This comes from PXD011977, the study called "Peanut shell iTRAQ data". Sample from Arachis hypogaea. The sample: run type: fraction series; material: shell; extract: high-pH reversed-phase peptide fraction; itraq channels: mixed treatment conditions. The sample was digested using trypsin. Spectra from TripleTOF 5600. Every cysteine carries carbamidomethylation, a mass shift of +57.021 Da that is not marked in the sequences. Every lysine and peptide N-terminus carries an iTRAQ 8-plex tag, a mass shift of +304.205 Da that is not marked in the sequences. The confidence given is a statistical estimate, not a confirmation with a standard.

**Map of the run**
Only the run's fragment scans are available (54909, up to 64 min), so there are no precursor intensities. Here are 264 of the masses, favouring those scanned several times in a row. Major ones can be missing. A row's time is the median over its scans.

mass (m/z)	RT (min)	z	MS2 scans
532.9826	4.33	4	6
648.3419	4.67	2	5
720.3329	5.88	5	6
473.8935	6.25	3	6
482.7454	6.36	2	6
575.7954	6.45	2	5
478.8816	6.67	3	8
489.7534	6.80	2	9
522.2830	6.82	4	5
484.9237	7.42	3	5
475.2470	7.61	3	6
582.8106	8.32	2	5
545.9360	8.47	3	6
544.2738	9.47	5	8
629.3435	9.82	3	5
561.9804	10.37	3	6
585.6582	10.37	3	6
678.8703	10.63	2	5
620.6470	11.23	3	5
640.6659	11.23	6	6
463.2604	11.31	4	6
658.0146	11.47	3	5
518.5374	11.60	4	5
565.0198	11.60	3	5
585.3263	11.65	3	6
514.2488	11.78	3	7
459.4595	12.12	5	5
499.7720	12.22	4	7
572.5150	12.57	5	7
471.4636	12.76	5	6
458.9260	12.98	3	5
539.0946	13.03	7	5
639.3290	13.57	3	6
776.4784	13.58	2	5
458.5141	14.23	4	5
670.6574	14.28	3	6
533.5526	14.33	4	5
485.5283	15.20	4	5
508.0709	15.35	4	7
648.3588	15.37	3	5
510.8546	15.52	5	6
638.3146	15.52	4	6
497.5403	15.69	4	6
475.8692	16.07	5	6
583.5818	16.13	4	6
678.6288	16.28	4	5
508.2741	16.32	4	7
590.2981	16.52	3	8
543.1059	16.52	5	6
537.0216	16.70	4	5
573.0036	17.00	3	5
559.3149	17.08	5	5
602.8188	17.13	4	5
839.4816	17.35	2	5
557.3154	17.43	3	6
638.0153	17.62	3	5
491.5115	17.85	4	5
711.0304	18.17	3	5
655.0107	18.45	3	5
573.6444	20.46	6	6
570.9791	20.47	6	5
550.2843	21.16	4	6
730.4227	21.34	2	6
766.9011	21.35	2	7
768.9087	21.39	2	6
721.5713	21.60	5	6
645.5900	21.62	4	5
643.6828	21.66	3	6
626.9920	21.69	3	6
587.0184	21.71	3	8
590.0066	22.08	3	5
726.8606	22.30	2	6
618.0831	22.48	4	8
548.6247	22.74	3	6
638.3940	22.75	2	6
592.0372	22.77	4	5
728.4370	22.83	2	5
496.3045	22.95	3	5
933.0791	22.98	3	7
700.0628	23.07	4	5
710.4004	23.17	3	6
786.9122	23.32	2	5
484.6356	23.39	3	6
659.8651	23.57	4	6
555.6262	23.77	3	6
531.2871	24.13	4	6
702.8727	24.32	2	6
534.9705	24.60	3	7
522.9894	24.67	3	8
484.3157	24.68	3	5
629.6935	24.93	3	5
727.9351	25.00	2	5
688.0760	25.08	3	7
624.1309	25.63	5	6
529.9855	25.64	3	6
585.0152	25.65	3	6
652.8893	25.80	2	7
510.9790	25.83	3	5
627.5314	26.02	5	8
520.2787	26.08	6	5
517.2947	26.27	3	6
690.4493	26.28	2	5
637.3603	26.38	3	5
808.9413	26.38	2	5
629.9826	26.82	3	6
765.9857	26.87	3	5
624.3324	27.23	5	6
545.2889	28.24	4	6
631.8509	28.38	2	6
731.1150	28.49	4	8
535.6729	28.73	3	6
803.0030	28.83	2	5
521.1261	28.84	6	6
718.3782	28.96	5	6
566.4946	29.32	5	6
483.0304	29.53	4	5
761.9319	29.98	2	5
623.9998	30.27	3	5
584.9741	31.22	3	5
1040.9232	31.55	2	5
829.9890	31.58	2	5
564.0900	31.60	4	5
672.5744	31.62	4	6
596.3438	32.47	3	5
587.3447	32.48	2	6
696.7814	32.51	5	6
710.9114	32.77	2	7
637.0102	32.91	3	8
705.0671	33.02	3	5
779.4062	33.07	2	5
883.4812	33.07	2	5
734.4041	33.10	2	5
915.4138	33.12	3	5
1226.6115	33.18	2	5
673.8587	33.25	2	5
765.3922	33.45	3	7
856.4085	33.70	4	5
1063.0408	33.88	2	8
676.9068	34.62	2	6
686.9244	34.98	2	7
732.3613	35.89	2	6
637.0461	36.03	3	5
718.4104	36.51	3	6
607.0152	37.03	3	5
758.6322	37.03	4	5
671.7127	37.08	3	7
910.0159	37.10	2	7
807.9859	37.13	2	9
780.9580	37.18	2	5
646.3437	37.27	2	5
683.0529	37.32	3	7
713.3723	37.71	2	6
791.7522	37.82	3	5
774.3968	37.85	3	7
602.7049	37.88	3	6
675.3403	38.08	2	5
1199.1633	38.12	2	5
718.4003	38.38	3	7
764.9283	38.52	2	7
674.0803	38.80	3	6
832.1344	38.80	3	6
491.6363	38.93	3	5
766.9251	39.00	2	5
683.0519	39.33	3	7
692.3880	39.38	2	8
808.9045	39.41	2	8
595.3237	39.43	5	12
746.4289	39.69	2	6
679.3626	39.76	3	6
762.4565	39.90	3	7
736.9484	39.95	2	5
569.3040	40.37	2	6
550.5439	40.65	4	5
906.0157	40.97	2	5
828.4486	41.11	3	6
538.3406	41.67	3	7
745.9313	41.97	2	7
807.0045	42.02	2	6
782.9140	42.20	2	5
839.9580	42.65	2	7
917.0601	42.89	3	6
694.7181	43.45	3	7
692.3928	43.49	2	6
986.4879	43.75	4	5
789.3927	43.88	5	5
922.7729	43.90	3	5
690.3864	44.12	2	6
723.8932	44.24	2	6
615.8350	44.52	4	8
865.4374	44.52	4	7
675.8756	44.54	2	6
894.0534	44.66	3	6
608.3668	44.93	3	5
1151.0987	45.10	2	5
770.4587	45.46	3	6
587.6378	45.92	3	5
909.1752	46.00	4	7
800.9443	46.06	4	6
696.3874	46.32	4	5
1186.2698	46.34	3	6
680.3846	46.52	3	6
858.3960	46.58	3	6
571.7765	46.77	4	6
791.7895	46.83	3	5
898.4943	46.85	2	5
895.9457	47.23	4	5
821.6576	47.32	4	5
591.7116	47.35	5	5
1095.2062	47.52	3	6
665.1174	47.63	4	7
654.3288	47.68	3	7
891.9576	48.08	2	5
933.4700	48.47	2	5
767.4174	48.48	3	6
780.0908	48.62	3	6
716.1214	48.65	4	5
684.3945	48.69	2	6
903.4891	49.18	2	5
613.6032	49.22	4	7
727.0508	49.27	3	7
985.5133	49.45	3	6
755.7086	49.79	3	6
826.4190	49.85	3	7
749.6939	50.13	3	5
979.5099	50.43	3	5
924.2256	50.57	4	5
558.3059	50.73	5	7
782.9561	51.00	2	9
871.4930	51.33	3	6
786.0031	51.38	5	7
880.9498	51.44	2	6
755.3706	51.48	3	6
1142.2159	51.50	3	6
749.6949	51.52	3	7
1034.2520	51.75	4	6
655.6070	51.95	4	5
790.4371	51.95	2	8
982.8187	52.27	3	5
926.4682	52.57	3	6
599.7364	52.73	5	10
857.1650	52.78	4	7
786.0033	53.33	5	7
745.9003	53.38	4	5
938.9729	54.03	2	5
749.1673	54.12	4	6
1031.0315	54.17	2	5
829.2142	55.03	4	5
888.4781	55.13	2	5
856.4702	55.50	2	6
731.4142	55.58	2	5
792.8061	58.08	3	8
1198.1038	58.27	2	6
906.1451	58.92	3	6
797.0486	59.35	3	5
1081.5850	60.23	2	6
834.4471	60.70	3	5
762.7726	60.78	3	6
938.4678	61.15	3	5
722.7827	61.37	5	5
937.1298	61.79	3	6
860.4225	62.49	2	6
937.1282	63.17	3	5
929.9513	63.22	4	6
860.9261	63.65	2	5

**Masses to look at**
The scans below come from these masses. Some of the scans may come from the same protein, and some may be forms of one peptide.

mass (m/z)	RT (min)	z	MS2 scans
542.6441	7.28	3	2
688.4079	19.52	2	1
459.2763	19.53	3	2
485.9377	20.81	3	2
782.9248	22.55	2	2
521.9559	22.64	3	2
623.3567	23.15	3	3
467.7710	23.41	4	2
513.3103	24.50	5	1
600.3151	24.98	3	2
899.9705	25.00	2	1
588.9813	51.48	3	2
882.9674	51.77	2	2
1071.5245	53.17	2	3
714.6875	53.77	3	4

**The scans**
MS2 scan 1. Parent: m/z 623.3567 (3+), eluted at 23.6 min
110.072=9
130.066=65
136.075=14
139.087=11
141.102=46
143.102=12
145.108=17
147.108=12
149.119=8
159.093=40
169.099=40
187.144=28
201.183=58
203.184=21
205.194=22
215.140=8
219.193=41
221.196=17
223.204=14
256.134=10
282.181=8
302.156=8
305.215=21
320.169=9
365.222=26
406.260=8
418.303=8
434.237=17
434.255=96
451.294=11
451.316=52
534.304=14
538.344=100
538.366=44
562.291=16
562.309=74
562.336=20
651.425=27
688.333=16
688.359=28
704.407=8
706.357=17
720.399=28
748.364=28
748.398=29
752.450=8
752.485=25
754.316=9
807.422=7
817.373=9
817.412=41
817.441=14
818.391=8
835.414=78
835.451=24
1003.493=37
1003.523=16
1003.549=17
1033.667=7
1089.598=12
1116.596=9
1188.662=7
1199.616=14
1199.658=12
Match: EQWSPALTISK
Est. probability: 99%
Protein: UBC core domain-containing protein (Ahy_B01g051582, A0A445AMH7)
Fragment ions:
451.316 y1
538.344 y2
651.425 y3
752.485 y4
1033.667 y7
434.255 b1
562.309 b2
748.398 b3
835.414 b4
1003.523 b6
1116.596 b7
817.412 b4-H2O
818.391 b4-NH3
1199.616 b8-H2O
406.260 a1
720.399 a3
187.144 internal LT-CO
215.140 internal LT
282.181 internal PAL
159.093 imm. W
305.215 tag ion

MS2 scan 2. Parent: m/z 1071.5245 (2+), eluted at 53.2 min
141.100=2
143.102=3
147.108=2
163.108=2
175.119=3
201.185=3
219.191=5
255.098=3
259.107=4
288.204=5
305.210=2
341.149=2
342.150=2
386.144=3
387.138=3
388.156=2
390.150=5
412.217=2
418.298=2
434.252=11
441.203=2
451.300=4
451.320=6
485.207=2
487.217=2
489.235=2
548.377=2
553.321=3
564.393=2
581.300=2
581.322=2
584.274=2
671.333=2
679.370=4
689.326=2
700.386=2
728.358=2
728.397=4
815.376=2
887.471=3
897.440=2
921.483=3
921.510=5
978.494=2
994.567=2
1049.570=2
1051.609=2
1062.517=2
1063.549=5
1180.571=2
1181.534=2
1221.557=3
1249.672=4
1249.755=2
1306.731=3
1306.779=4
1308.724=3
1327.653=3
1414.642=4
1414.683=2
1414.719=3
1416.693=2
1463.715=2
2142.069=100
Match: EFFSFSGDIEYVELR
Est. probability: 99%
Protein: RRM domain-containing protein (Ahy_Scaffold1g107411, A0A444WVS5)
Fragment ions:
175.119 y1
288.204 y2
679.370 y5
921.510 y7
1180.571 y10
1327.653 y11
1414.683 y12
434.252 b1
581.322 b2
728.397 b3
1221.557 b8
1463.715 b10
553.321 a2
700.386 a3
1062.517 precursor-H2O^2
2142.069 precursor
305.210 tag ion

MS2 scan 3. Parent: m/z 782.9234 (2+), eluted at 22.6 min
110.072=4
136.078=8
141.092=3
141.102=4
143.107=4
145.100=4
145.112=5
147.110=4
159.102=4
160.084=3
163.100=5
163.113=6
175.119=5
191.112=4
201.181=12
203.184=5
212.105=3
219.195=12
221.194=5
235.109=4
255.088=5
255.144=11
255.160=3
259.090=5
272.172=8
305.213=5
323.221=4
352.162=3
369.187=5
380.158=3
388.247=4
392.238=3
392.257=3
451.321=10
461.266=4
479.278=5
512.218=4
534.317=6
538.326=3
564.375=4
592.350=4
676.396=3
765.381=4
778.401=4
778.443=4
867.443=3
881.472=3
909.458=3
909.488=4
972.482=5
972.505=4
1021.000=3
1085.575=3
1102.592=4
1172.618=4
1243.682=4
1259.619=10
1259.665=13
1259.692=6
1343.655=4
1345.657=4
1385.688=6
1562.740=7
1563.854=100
Match: SSIGEMFGK selected as M+1
Est. probability: 55%
Protein: a variant or close relative of Histidine--tRNA ligase, cytoplasmic (Ahy_A04g021479, A0A445DKF6), if the peptide is right
Fragment ions:
451.321 y1
972.505 y6
1085.575 y7
1172.618 y8
392.238 b1
479.278 b2
592.350 b3
909.458 b6
461.266 b2-H2O
564.375 a3
1563.854 precursor

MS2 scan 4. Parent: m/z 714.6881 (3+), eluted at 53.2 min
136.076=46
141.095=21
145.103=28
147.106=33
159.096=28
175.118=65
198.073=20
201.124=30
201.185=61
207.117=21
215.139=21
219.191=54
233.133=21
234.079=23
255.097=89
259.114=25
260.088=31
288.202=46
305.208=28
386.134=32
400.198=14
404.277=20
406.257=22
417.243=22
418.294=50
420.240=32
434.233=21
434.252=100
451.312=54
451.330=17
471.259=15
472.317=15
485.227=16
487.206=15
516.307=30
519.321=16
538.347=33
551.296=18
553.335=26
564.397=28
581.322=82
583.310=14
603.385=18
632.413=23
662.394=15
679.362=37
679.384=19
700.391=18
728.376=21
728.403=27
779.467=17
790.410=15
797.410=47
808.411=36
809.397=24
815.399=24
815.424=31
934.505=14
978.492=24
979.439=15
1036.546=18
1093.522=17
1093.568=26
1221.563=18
Same neutral mass as scan 2, in a different charge state and at about the same time. The peaks in common include that scan's b1, b2, b3, b8, y1, y2 and y5.
Match: EFFSFSGDIEYVELR
Est. probability: 99%
Protein: RRM domain-containing protein (Ahy_Scaffold1g107411, A0A444WVS5)
Fragment ions:
175.118 y1
288.202 y2
417.243 y3
516.307 y4
679.384 y5
808.411 y6
1036.546 y8
1093.568 y9
434.252 b1
581.322 b2
728.403 b3
815.424 b4
1221.563 b8
790.410 y6-H2O
797.410 b4-H2O
406.257 a1
553.335 a2
700.391 a3
260.088 internal SGD
136.076 imm. Y

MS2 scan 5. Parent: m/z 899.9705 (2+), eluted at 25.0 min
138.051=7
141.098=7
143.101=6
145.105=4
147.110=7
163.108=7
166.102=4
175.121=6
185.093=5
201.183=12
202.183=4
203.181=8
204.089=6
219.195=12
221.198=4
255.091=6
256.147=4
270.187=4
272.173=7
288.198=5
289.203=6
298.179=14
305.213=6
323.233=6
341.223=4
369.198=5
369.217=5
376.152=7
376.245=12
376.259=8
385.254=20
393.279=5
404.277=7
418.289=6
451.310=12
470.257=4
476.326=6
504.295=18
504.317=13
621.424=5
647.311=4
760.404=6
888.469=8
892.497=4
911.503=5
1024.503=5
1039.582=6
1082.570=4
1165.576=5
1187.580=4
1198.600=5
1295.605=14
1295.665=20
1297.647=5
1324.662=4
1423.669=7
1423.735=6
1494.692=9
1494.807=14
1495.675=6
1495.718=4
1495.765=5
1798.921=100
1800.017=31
Match: AQPFYGAPYDIPR
Est. probability: 99%
Protein: RING-type E3 ubiquitin transferase (Ahy_A04g019415, A0A445DFW6)
Fragment ions:
175.121 y1
272.173 y2
385.254 y3
760.404 y6
888.469 y8
1198.600 y10
1295.665 y11
1423.735 y12
376.245 b1
504.317 b2
911.503 b5
1039.582 b7
476.326 a2
305.213 tag ion

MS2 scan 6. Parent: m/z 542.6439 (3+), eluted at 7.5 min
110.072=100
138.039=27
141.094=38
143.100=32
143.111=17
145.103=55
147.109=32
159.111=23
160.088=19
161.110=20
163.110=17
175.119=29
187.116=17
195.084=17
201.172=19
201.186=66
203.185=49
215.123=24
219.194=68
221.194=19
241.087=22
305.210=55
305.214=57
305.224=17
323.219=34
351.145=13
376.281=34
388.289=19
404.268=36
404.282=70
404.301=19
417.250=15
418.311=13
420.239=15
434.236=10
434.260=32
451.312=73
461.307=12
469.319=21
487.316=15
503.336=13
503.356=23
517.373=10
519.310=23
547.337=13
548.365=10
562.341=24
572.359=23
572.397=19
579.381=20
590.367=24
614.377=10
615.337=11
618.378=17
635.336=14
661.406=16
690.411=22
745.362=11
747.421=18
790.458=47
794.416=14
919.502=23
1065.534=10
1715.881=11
Match: VVSAEEQQK
Est. probability: 99%
Protein: RRM domain-containing protein (Ahy_Scaffold1g107411, A0A444WVS5)
Fragment ions:
451.312 y1
579.381 y2
404.282 b1
503.356 b2
661.406 b4
790.458 b5
919.502 b6
562.341 y2-NH3
690.411 y3-NH3
376.281 a1
305.214 tag ion

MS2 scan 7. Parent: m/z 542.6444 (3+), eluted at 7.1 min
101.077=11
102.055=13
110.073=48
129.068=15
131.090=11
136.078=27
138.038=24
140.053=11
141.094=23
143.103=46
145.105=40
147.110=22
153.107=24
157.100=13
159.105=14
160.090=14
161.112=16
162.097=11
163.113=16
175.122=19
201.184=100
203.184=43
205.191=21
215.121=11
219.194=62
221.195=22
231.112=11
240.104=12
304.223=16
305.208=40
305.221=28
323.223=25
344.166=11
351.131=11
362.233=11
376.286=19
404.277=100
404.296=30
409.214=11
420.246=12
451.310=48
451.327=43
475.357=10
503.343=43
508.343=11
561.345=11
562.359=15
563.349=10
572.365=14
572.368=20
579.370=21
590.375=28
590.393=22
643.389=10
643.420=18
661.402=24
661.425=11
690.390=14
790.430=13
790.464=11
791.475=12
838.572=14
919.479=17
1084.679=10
The same precursor as scan 6 and at about the same time. The peaks in common include that scan's b1, b5, y1 and y2.
Match: VVSAEEQQK
Est. probability: 99%
Protein: RRM domain-containing protein (Ahy_Scaffold1g107411, A0A444WVS5)
Fragment ions:
451.310 y1
579.370 y2
404.277 b1
503.343 b2
590.375 b3
661.425 b4
790.464 b5
919.479 b6
690.390 y3-NH3
572.368 b3-H2O
643.389 b4-H2O
376.286 a1
475.357 a2
102.055 imm. E
305.208 tag ion

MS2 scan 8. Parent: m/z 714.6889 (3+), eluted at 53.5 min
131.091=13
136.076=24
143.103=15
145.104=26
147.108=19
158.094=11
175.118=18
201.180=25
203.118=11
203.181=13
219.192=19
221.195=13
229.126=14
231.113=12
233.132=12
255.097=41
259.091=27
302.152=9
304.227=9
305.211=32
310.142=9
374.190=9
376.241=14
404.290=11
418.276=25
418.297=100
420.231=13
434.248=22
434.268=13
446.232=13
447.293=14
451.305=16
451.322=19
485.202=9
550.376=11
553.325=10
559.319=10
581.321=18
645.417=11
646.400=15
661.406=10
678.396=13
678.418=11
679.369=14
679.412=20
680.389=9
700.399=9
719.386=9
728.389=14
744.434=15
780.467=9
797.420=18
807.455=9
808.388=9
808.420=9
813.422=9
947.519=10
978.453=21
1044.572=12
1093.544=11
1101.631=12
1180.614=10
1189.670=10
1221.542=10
The same precursor as scan 4 and at about the same time. Recurring here: scan 4's b1, b2, b3, y1, y5, y6 and y9.
Match: EFFSFSGDIEYVELR
Est. probability: 99%
Protein: RRM domain-containing protein (Ahy_Scaffold1g107411, A0A444WVS5)
Fragment ions:
175.118 y1
679.369 y5
808.420 y6
1093.544 y9
434.248 b1
581.321 b2
728.389 b3
158.094 y1-NH3
797.420 b4-H2O
553.325 a2
700.399 a3
136.076 imm. Y
305.211 tag ion

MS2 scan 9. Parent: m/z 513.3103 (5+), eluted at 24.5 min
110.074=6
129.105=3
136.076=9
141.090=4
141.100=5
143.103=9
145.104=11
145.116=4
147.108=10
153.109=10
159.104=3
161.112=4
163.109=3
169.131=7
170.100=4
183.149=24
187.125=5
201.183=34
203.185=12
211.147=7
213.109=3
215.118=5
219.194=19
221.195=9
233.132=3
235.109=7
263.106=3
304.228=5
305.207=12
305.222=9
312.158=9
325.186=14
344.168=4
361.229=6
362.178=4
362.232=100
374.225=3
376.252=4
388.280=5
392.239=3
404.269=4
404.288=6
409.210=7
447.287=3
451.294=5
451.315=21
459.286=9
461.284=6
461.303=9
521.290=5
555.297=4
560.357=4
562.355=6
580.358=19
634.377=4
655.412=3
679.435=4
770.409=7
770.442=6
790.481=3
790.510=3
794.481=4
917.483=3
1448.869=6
Match: GPPVDFVKPINPIEK
Est. probability: 99%
Protein: PABS domain-containing protein (Ahy_A08g038052, A0A445BSI1)
Fragment ions:
451.315 y1
580.358 y2
790.510 y4
362.232 b1
459.286 b2
655.412 b4
770.442 b5
1448.869 b8
562.355 y2-H2O
325.186 internal PIN
409.210 internal PPVD

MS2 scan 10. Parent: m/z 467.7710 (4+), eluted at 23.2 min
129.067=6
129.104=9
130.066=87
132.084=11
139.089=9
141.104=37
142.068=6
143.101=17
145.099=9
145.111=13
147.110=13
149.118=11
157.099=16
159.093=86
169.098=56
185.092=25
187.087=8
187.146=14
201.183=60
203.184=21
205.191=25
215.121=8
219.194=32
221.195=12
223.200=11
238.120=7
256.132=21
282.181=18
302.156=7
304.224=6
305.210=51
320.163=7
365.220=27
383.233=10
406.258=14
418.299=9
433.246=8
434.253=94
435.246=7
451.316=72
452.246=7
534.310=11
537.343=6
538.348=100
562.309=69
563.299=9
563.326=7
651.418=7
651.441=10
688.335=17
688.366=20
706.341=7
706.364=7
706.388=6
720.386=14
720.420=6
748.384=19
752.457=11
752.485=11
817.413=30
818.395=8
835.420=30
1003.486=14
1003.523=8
Same neutral mass as scan 1, at another charge and at about the same time. The peaks in common include that scan's b2, b3, b4, b6, y1, y2, y3 and y4.
Match: EQWSPALTISK
Est. probability: 99%
Protein: UBC core domain-containing protein (Ahy_B01g051582, A0A445AMH7)
Fragment ions:
451.316 y1
538.348 y2
651.441 y3
752.485 y4
434.253 b1
562.309 b2
748.384 b3
835.420 b4
1003.523 b6
817.413 b4-H2O
818.395 b4-NH3
406.258 a1
534.310 a2
720.386 a3
141.104 internal PA-CO
169.098 internal PA
185.092 internal SP
282.181 internal PAL
159.093 imm. W
305.210 tag ion

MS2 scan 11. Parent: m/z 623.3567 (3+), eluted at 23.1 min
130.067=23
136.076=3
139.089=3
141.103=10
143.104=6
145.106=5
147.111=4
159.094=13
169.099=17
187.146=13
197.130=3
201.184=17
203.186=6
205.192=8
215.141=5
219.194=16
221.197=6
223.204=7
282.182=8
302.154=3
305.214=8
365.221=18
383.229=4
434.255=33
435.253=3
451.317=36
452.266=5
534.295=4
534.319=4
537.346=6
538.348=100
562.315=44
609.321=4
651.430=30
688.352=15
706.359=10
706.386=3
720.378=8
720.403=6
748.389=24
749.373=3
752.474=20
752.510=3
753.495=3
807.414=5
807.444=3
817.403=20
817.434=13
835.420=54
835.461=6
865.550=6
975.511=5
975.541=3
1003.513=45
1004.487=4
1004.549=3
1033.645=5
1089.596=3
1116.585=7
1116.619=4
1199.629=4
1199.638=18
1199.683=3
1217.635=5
The same precursor as scan 1 and at about the same time. Recurring here: scan 1's b4, b6, b7, y1, y2, y3, y4 and y7.
Match: EQWSPALTISK
Est. probability: 99%
Protein: UBC core domain-containing protein (Ahy_B01g051582, A0A445AMH7)
Fragment ions:
451.317 y1
538.348 y2
651.430 y3
752.474 y4
865.550 y5
1033.645 y7
434.255 b1
562.315 b2
748.389 b3
835.420 b4
1003.513 b6
1116.585 b7
1217.635 b8
817.403 b4-H2O
1199.638 b8-H2O
534.319 a2
720.403 a3
975.511 a6
282.182 internal PAL
383.229 internal PALT
159.094 imm. W

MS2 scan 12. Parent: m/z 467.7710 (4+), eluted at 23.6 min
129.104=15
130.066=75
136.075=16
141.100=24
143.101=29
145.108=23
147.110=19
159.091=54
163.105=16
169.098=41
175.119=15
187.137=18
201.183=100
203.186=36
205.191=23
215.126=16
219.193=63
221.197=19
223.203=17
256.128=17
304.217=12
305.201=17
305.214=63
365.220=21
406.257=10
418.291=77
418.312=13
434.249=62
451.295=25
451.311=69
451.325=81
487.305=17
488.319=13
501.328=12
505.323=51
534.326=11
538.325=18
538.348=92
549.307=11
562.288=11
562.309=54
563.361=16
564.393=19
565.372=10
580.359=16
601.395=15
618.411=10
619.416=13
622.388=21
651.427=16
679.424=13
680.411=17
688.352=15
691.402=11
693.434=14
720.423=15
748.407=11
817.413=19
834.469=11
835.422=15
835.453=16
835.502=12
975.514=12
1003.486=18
The same precursor as scan 10 and at about the same time. The peaks in common include scan 10's b1, b2, b4, y1, y2 and y3.
Match: EQWSPALTISK
Est. probability: 99%
Protein: UBC core domain-containing protein (Ahy_B01g051582, A0A445AMH7)
Fragment ions:
451.311 y1
538.348 y2
651.427 y3
434.249 b1
562.309 b2
748.407 b3
835.422 b4
817.413 b4-H2O
406.257 a1
534.326 a2
256.128 internal SPA
159.091 imm. W

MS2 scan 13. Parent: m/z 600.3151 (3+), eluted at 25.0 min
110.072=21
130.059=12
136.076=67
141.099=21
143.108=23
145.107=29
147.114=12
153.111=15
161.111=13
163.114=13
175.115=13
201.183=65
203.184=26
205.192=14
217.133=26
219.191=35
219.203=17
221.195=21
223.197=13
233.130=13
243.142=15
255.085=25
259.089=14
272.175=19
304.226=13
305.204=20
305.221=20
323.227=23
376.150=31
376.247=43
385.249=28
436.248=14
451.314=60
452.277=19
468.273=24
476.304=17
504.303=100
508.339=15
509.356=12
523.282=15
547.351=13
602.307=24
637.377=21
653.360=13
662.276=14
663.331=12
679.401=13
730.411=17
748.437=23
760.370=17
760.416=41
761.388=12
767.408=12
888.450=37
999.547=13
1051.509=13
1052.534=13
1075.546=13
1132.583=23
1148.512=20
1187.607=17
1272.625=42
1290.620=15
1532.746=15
The same neutral mass as scan 5, at another charge and at about the same time. The peaks in common include that scan's b1, y1, y2, y3 and y8.
Match: AQPFYGAPYDIPR
Est. probability: 99%
Protein: RING-type E3 ubiquitin transferase (Ahy_A04g019415, A0A445DFW6)
Fragment ions:
175.115 y1
272.175 y2
385.249 y3
663.331 y5
888.450 y8
1051.509 y9
376.247 b1
504.303 b2
730.411 b4-H2O
476.304 a2
376.150 internal PYD
136.076 imm. Y

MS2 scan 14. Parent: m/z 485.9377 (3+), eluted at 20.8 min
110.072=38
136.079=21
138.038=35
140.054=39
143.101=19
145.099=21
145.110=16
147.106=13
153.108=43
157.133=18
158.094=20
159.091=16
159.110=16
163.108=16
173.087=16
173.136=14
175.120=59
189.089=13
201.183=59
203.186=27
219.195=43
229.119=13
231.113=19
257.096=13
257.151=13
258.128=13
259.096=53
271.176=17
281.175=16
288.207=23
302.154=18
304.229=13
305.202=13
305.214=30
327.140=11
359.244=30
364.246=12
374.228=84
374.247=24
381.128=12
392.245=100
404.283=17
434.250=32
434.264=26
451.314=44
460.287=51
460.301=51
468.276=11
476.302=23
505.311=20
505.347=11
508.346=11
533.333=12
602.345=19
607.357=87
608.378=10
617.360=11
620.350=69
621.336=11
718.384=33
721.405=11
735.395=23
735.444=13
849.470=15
Match: SLDTQFTALR
Est. probability: 99%
Protein: ADP,ATP carrier protein (Ahy_A09g046623, A0A444XC33)
Fragment ions:
175.120 y1
288.207 y2
359.244 y3
460.287 y4
607.357 y5
392.245 b1
620.350 b3
721.405 b4
849.470 b5
158.094 y1-NH3
271.176 y2-NH3
718.384 y6-NH3
602.345 b3-H2O
364.246 a1
305.214 tag ion

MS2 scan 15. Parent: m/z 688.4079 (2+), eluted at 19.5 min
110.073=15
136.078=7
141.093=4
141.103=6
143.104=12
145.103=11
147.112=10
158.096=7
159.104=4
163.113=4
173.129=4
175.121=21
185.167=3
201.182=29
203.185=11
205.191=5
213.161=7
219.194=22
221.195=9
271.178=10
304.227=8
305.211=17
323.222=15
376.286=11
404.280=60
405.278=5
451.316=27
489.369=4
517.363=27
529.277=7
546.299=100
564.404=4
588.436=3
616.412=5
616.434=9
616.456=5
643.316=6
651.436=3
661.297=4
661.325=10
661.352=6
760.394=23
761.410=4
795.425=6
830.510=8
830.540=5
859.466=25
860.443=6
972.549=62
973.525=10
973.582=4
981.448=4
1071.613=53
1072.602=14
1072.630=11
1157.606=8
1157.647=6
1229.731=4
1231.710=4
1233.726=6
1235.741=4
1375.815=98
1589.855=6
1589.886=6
Match: VLVVDGGGSLR
Est. probability: 99%
Protein: 4-hydroxy-4-methyl-2-oxoglutarate aldolase (Ahy_B04g073672, A0A444ZR08)
Fragment ions:
175.121 y1
546.299 y6
661.325 y7
760.394 y8
859.466 y9
972.549 y10
404.280 b1
517.363 b2
616.434 b3
830.540 b5
271.178 y2-NH3
529.277 y6-NH3
643.316 y7-H2O
376.286 a1
489.369 a2
588.436 a3
1375.815 precursor
213.161 internal LV
305.211 tag ion

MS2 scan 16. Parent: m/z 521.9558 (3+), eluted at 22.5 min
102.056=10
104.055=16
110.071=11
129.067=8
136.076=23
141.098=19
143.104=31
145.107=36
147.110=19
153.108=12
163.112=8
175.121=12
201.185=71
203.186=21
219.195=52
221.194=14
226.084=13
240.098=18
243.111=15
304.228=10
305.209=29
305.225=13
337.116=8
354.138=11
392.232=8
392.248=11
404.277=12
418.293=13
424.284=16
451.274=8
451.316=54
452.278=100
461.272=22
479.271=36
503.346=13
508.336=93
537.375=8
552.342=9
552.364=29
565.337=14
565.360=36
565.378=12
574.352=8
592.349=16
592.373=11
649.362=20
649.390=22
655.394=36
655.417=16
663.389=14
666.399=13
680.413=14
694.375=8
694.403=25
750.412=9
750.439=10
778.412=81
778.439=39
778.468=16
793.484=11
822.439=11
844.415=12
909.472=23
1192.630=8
Match: SSIGEMFGK
Est. probability: 99%
Protein: a variant or close relative of Histidine--tRNA ligase, cytoplasmic (Ahy_A04g021479, A0A445DKF6)
Fragment ions:
451.316 y1
508.336 y2
655.417 y3
392.248 b1
479.271 b2
592.349 b3
649.390 b4
778.412 b5
909.472 b6
461.272 b2-H2O
574.352 b3-H2O
451.274 a2
104.055 imm. M
305.209 tag ion

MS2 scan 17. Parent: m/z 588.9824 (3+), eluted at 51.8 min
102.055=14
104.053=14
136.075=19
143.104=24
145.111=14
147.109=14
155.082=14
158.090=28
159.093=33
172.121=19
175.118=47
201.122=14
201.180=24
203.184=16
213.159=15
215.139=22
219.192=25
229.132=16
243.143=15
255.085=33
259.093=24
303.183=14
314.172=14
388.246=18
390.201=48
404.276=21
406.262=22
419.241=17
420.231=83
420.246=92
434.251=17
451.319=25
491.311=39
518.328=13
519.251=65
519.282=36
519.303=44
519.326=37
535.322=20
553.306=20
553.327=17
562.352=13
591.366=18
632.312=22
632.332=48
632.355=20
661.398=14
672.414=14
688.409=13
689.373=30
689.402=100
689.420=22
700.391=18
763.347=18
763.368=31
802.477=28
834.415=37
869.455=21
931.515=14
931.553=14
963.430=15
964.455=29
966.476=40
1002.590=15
Match: DVAVLEAMLESGAR
Est. probability: 99%
Protein: Gfo/Idh/MocA-like oxidoreductase N-terminal domain-containing protein (Ahy_B03g066648, A0A445A4K3)
Fragment ions:
175.118 y1
303.183 y3
519.251 y5
632.332 y6
763.368 y7
834.415 y8
420.246 b1
519.303 b2
689.420 b4
931.553 b6
1002.590 b7
158.090 y1-NH3
229.132 y2-NH3
491.311 a2
562.352 a3
314.172 internal LEA
102.055 imm. E
104.053 imm. M

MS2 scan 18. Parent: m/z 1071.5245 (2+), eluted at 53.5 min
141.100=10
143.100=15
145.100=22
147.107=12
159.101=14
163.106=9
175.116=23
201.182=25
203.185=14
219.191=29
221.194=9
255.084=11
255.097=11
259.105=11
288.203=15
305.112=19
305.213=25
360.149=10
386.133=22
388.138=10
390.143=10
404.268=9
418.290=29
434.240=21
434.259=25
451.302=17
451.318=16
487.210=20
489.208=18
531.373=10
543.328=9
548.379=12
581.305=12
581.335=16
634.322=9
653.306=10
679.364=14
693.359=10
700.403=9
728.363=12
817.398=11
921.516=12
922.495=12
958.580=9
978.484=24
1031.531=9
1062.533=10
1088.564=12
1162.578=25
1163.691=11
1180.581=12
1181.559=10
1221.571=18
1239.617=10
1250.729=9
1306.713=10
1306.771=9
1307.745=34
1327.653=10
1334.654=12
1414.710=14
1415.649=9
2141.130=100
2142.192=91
Same precursor as scan 2 and at about the same time. The peaks in common include scan 2's b8, y1, y2, y5, y7, y10, y11 and y12.
Match: EFFSFSGDIEYVELR
Est. probability: 99%
Protein: RRM domain-containing protein (Ahy_Scaffold1g107411, A0A444WVS5)
Fragment ions:
175.116 y1
288.203 y2
679.364 y5
921.516 y7
1180.581 y10
1327.653 y11
1414.710 y12
434.259 b1
581.335 b2
1221.571 b8
1334.654 b9
1162.578 y10-H2O
1031.531 b6-H2O
700.403 a3
1062.533 precursor-H2O^2
305.213 tag ion

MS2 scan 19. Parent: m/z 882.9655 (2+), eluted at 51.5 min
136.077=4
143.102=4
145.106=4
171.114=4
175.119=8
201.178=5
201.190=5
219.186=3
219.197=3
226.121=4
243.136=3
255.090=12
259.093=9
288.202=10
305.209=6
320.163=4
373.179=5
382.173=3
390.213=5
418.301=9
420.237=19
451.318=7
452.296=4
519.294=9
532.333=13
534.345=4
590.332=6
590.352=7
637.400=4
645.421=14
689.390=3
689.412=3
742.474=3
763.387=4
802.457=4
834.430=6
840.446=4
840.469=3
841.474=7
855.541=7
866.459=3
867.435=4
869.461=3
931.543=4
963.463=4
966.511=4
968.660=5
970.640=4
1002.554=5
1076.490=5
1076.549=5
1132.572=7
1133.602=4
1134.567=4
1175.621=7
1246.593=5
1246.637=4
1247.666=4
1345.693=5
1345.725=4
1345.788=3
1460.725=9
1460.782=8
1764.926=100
Same neutral mass as scan 17, at another charge and at about the same time. Recurring here: that scan's b1, b4, b6, y1 and y8.
Match: DVAVLEAMLESGAR
Est. probability: 99%
Protein: Gfo/Idh/MocA-like oxidoreductase N-terminal domain-containing protein (Ahy_B03g066648, A0A445A4K3)
Fragment ions:
175.119 y1
390.213 y4
763.387 y7
834.430 y8
963.463 y9
1076.549 y10
1175.621 y11
1246.637 y12
1345.725 y13
420.237 b1
590.352 b3
689.412 b4
931.543 b6
1133.602 b8
373.179 y4-NH3

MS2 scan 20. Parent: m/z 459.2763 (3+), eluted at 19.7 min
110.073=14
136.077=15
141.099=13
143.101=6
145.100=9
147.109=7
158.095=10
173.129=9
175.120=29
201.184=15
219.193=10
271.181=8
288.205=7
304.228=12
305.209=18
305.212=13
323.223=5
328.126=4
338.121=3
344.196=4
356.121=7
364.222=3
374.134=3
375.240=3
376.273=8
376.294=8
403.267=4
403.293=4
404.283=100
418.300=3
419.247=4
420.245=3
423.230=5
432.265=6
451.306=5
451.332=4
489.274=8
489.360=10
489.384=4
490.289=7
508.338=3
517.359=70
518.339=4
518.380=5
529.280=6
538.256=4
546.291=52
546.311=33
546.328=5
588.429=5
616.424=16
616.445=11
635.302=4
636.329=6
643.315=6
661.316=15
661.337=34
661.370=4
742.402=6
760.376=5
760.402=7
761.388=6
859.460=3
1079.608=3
Same neutral mass as scan 15, in a different charge state and at about the same time. Shared peaks include that scan's b1, b2, b3, y1, y6, y7, y8 and y9.
Match: VLVVDGGGSLR
Est. probability: 99%
Protein: 4-hydroxy-4-methyl-2-oxoglutarate aldolase (Ahy_B04g073672, A0A444ZR08)
Fragment ions:
175.120 y1
288.205 y2
375.240 y3
432.265 y4
489.274 y5
546.291 y6
661.337 y7
760.402 y8
859.460 y9
404.283 b1
517.359 b2
616.424 b3
158.095 y1-NH3
271.181 y2-NH3
529.280 y6-NH3
643.315 y7-H2O
742.402 y8-H2O
376.294 a1
588.429 a3
305.212 tag ion

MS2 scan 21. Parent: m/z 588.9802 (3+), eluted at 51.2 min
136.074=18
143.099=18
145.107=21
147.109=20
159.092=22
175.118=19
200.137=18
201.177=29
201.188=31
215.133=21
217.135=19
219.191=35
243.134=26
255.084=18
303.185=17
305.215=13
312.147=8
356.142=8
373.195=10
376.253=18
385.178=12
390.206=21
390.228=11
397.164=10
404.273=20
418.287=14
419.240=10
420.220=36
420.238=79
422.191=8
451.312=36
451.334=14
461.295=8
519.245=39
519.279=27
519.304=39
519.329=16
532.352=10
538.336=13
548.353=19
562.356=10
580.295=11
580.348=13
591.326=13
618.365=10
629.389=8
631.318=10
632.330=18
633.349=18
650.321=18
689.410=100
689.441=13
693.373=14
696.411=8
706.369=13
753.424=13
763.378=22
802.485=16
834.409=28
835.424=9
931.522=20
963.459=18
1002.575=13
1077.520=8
The same neutral mass as scan 19, at another charge and at about the same time. Shared peaks include scan 19's b1, b4, b6, y1, y4, y7 and y9.
Match: DVAVLEAMLESGAR
Est. probability: 99%
Protein: Gfo/Idh/MocA-like oxidoreductase N-terminal domain-containing protein (Ahy_B03g066648, A0A445A4K3)
Fragment ions:
175.118 y1
390.206 y4
519.245 y5
632.330 y6
763.378 y7
834.409 y8
963.459 y9
420.238 b1
519.304 b2
689.410 b4
802.485 b5
931.522 b6
1002.575 b7
562.356 a3

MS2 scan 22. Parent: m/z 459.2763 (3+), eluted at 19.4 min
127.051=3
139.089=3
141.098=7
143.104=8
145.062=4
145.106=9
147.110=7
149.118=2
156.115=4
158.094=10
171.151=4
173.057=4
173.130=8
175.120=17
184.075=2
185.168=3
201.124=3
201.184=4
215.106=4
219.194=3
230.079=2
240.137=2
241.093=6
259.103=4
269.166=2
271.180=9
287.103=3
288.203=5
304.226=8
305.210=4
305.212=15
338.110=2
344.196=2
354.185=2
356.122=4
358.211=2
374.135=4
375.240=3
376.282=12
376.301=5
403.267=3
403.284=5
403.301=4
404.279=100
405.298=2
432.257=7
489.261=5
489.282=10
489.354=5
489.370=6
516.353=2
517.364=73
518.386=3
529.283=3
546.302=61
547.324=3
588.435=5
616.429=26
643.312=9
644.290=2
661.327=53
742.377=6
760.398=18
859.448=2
The same precursor as scan 20 and at about the same time. Shared peaks include that scan's y2, y3, y4, y5, y6, y7, y8 and y9.
Match: VLVVDGGGSLR
Est. probability: 99%
Protein: 4-hydroxy-4-methyl-2-oxoglutarate aldolase (Ahy_B04g073672, A0A444ZR08)
Fragment ions:
175.120 y1
288.203 y2
375.240 y3
432.257 y4
489.282 y5
546.302 y6
661.327 y7
760.398 y8
859.448 y9
404.279 b1
517.364 b2
616.429 b3
158.094 y1-NH3
271.180 y2-NH3
358.211 y3-NH3
529.283 y6-NH3
643.312 y7-H2O
644.290 y7-NH3
742.377 y8-H2O
376.282 a1
489.370 a2
588.435 a3
127.051 internal GS-H2O
145.062 internal GS
173.057 internal DG
173.130 internal SL-CO
201.124 internal SL
230.079 internal DGG
259.103 internal GGGS
305.212 tag ion

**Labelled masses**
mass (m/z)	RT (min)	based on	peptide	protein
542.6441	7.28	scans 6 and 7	VVSAEEQQK	RRM domain-containing protein (A0A444WVS5)
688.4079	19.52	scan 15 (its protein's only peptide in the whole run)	VLVVDGGGSLR	4-hydroxy-4-methyl-2-oxoglutarate aldolase (A0A444ZR08) (rests on one peptide)
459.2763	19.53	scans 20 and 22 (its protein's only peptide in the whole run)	VLVVDGGGSLR	4-hydroxy-4-methyl-2-oxoglutarate aldolase (A0A444ZR08) (rests on one peptide)
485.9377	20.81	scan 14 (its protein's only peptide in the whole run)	SLDTQFTALR	ADP,ATP carrier protein (A0A444XC33) (rests on one peptide)
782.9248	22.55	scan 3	SSIGEMFGK selected as M+1 (uncertain)	a variant or close relative of Histidine--tRNA ligase, cytoplasmic (A0A445DKF6), if the peptide is right
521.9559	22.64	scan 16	SSIGEMFGK	a variant or close relative of Histidine--tRNA ligase, cytoplasmic (A0A445DKF6)
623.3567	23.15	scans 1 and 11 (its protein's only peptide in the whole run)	EQWSPALTISK	UBC core domain-containing protein (A0A445AMH7) (rests on one peptide)
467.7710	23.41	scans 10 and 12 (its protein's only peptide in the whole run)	EQWSPALTISK	UBC core domain-containing protein (A0A445AMH7) (rests on one peptide)
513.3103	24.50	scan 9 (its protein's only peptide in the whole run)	GPPVDFVKPINPIEK	PABS domain-containing protein (A0A445BSI1) (rests on one peptide)
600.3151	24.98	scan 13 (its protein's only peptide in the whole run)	AQPFYGAPYDIPR	RING-type E3 ubiquitin transferase (A0A445DFW6) (rests on one peptide)
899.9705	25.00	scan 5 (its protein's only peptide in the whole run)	AQPFYGAPYDIPR	RING-type E3 ubiquitin transferase (A0A445DFW6) (rests on one peptide)
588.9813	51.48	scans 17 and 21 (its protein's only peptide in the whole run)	DVAVLEAMLESGAR	Gfo/Idh/MocA-like oxidoreductase N-terminal domain-containing protein (A0A445A4K3) (rests on one peptide)
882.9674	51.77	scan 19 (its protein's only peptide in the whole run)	DVAVLEAMLESGAR	Gfo/Idh/MocA-like oxidoreductase N-terminal domain-containing protein (A0A445A4K3) (rests on one peptide)
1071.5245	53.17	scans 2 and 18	EFFSFSGDIEYVELR	RRM domain-containing protein (A0A444WVS5)
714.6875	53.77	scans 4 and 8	EFFSFSGDIEYVELR	RRM domain-containing protein (A0A444WVS5)

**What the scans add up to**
- Scans 2, 4, 6, 7, 8 and 18: 2 peptides of RRM domain-containing protein (Ahy_Scaffold1g107411, A0A444WVS5). These scans cover residues 23-37 and 236-244 of its 281 residues.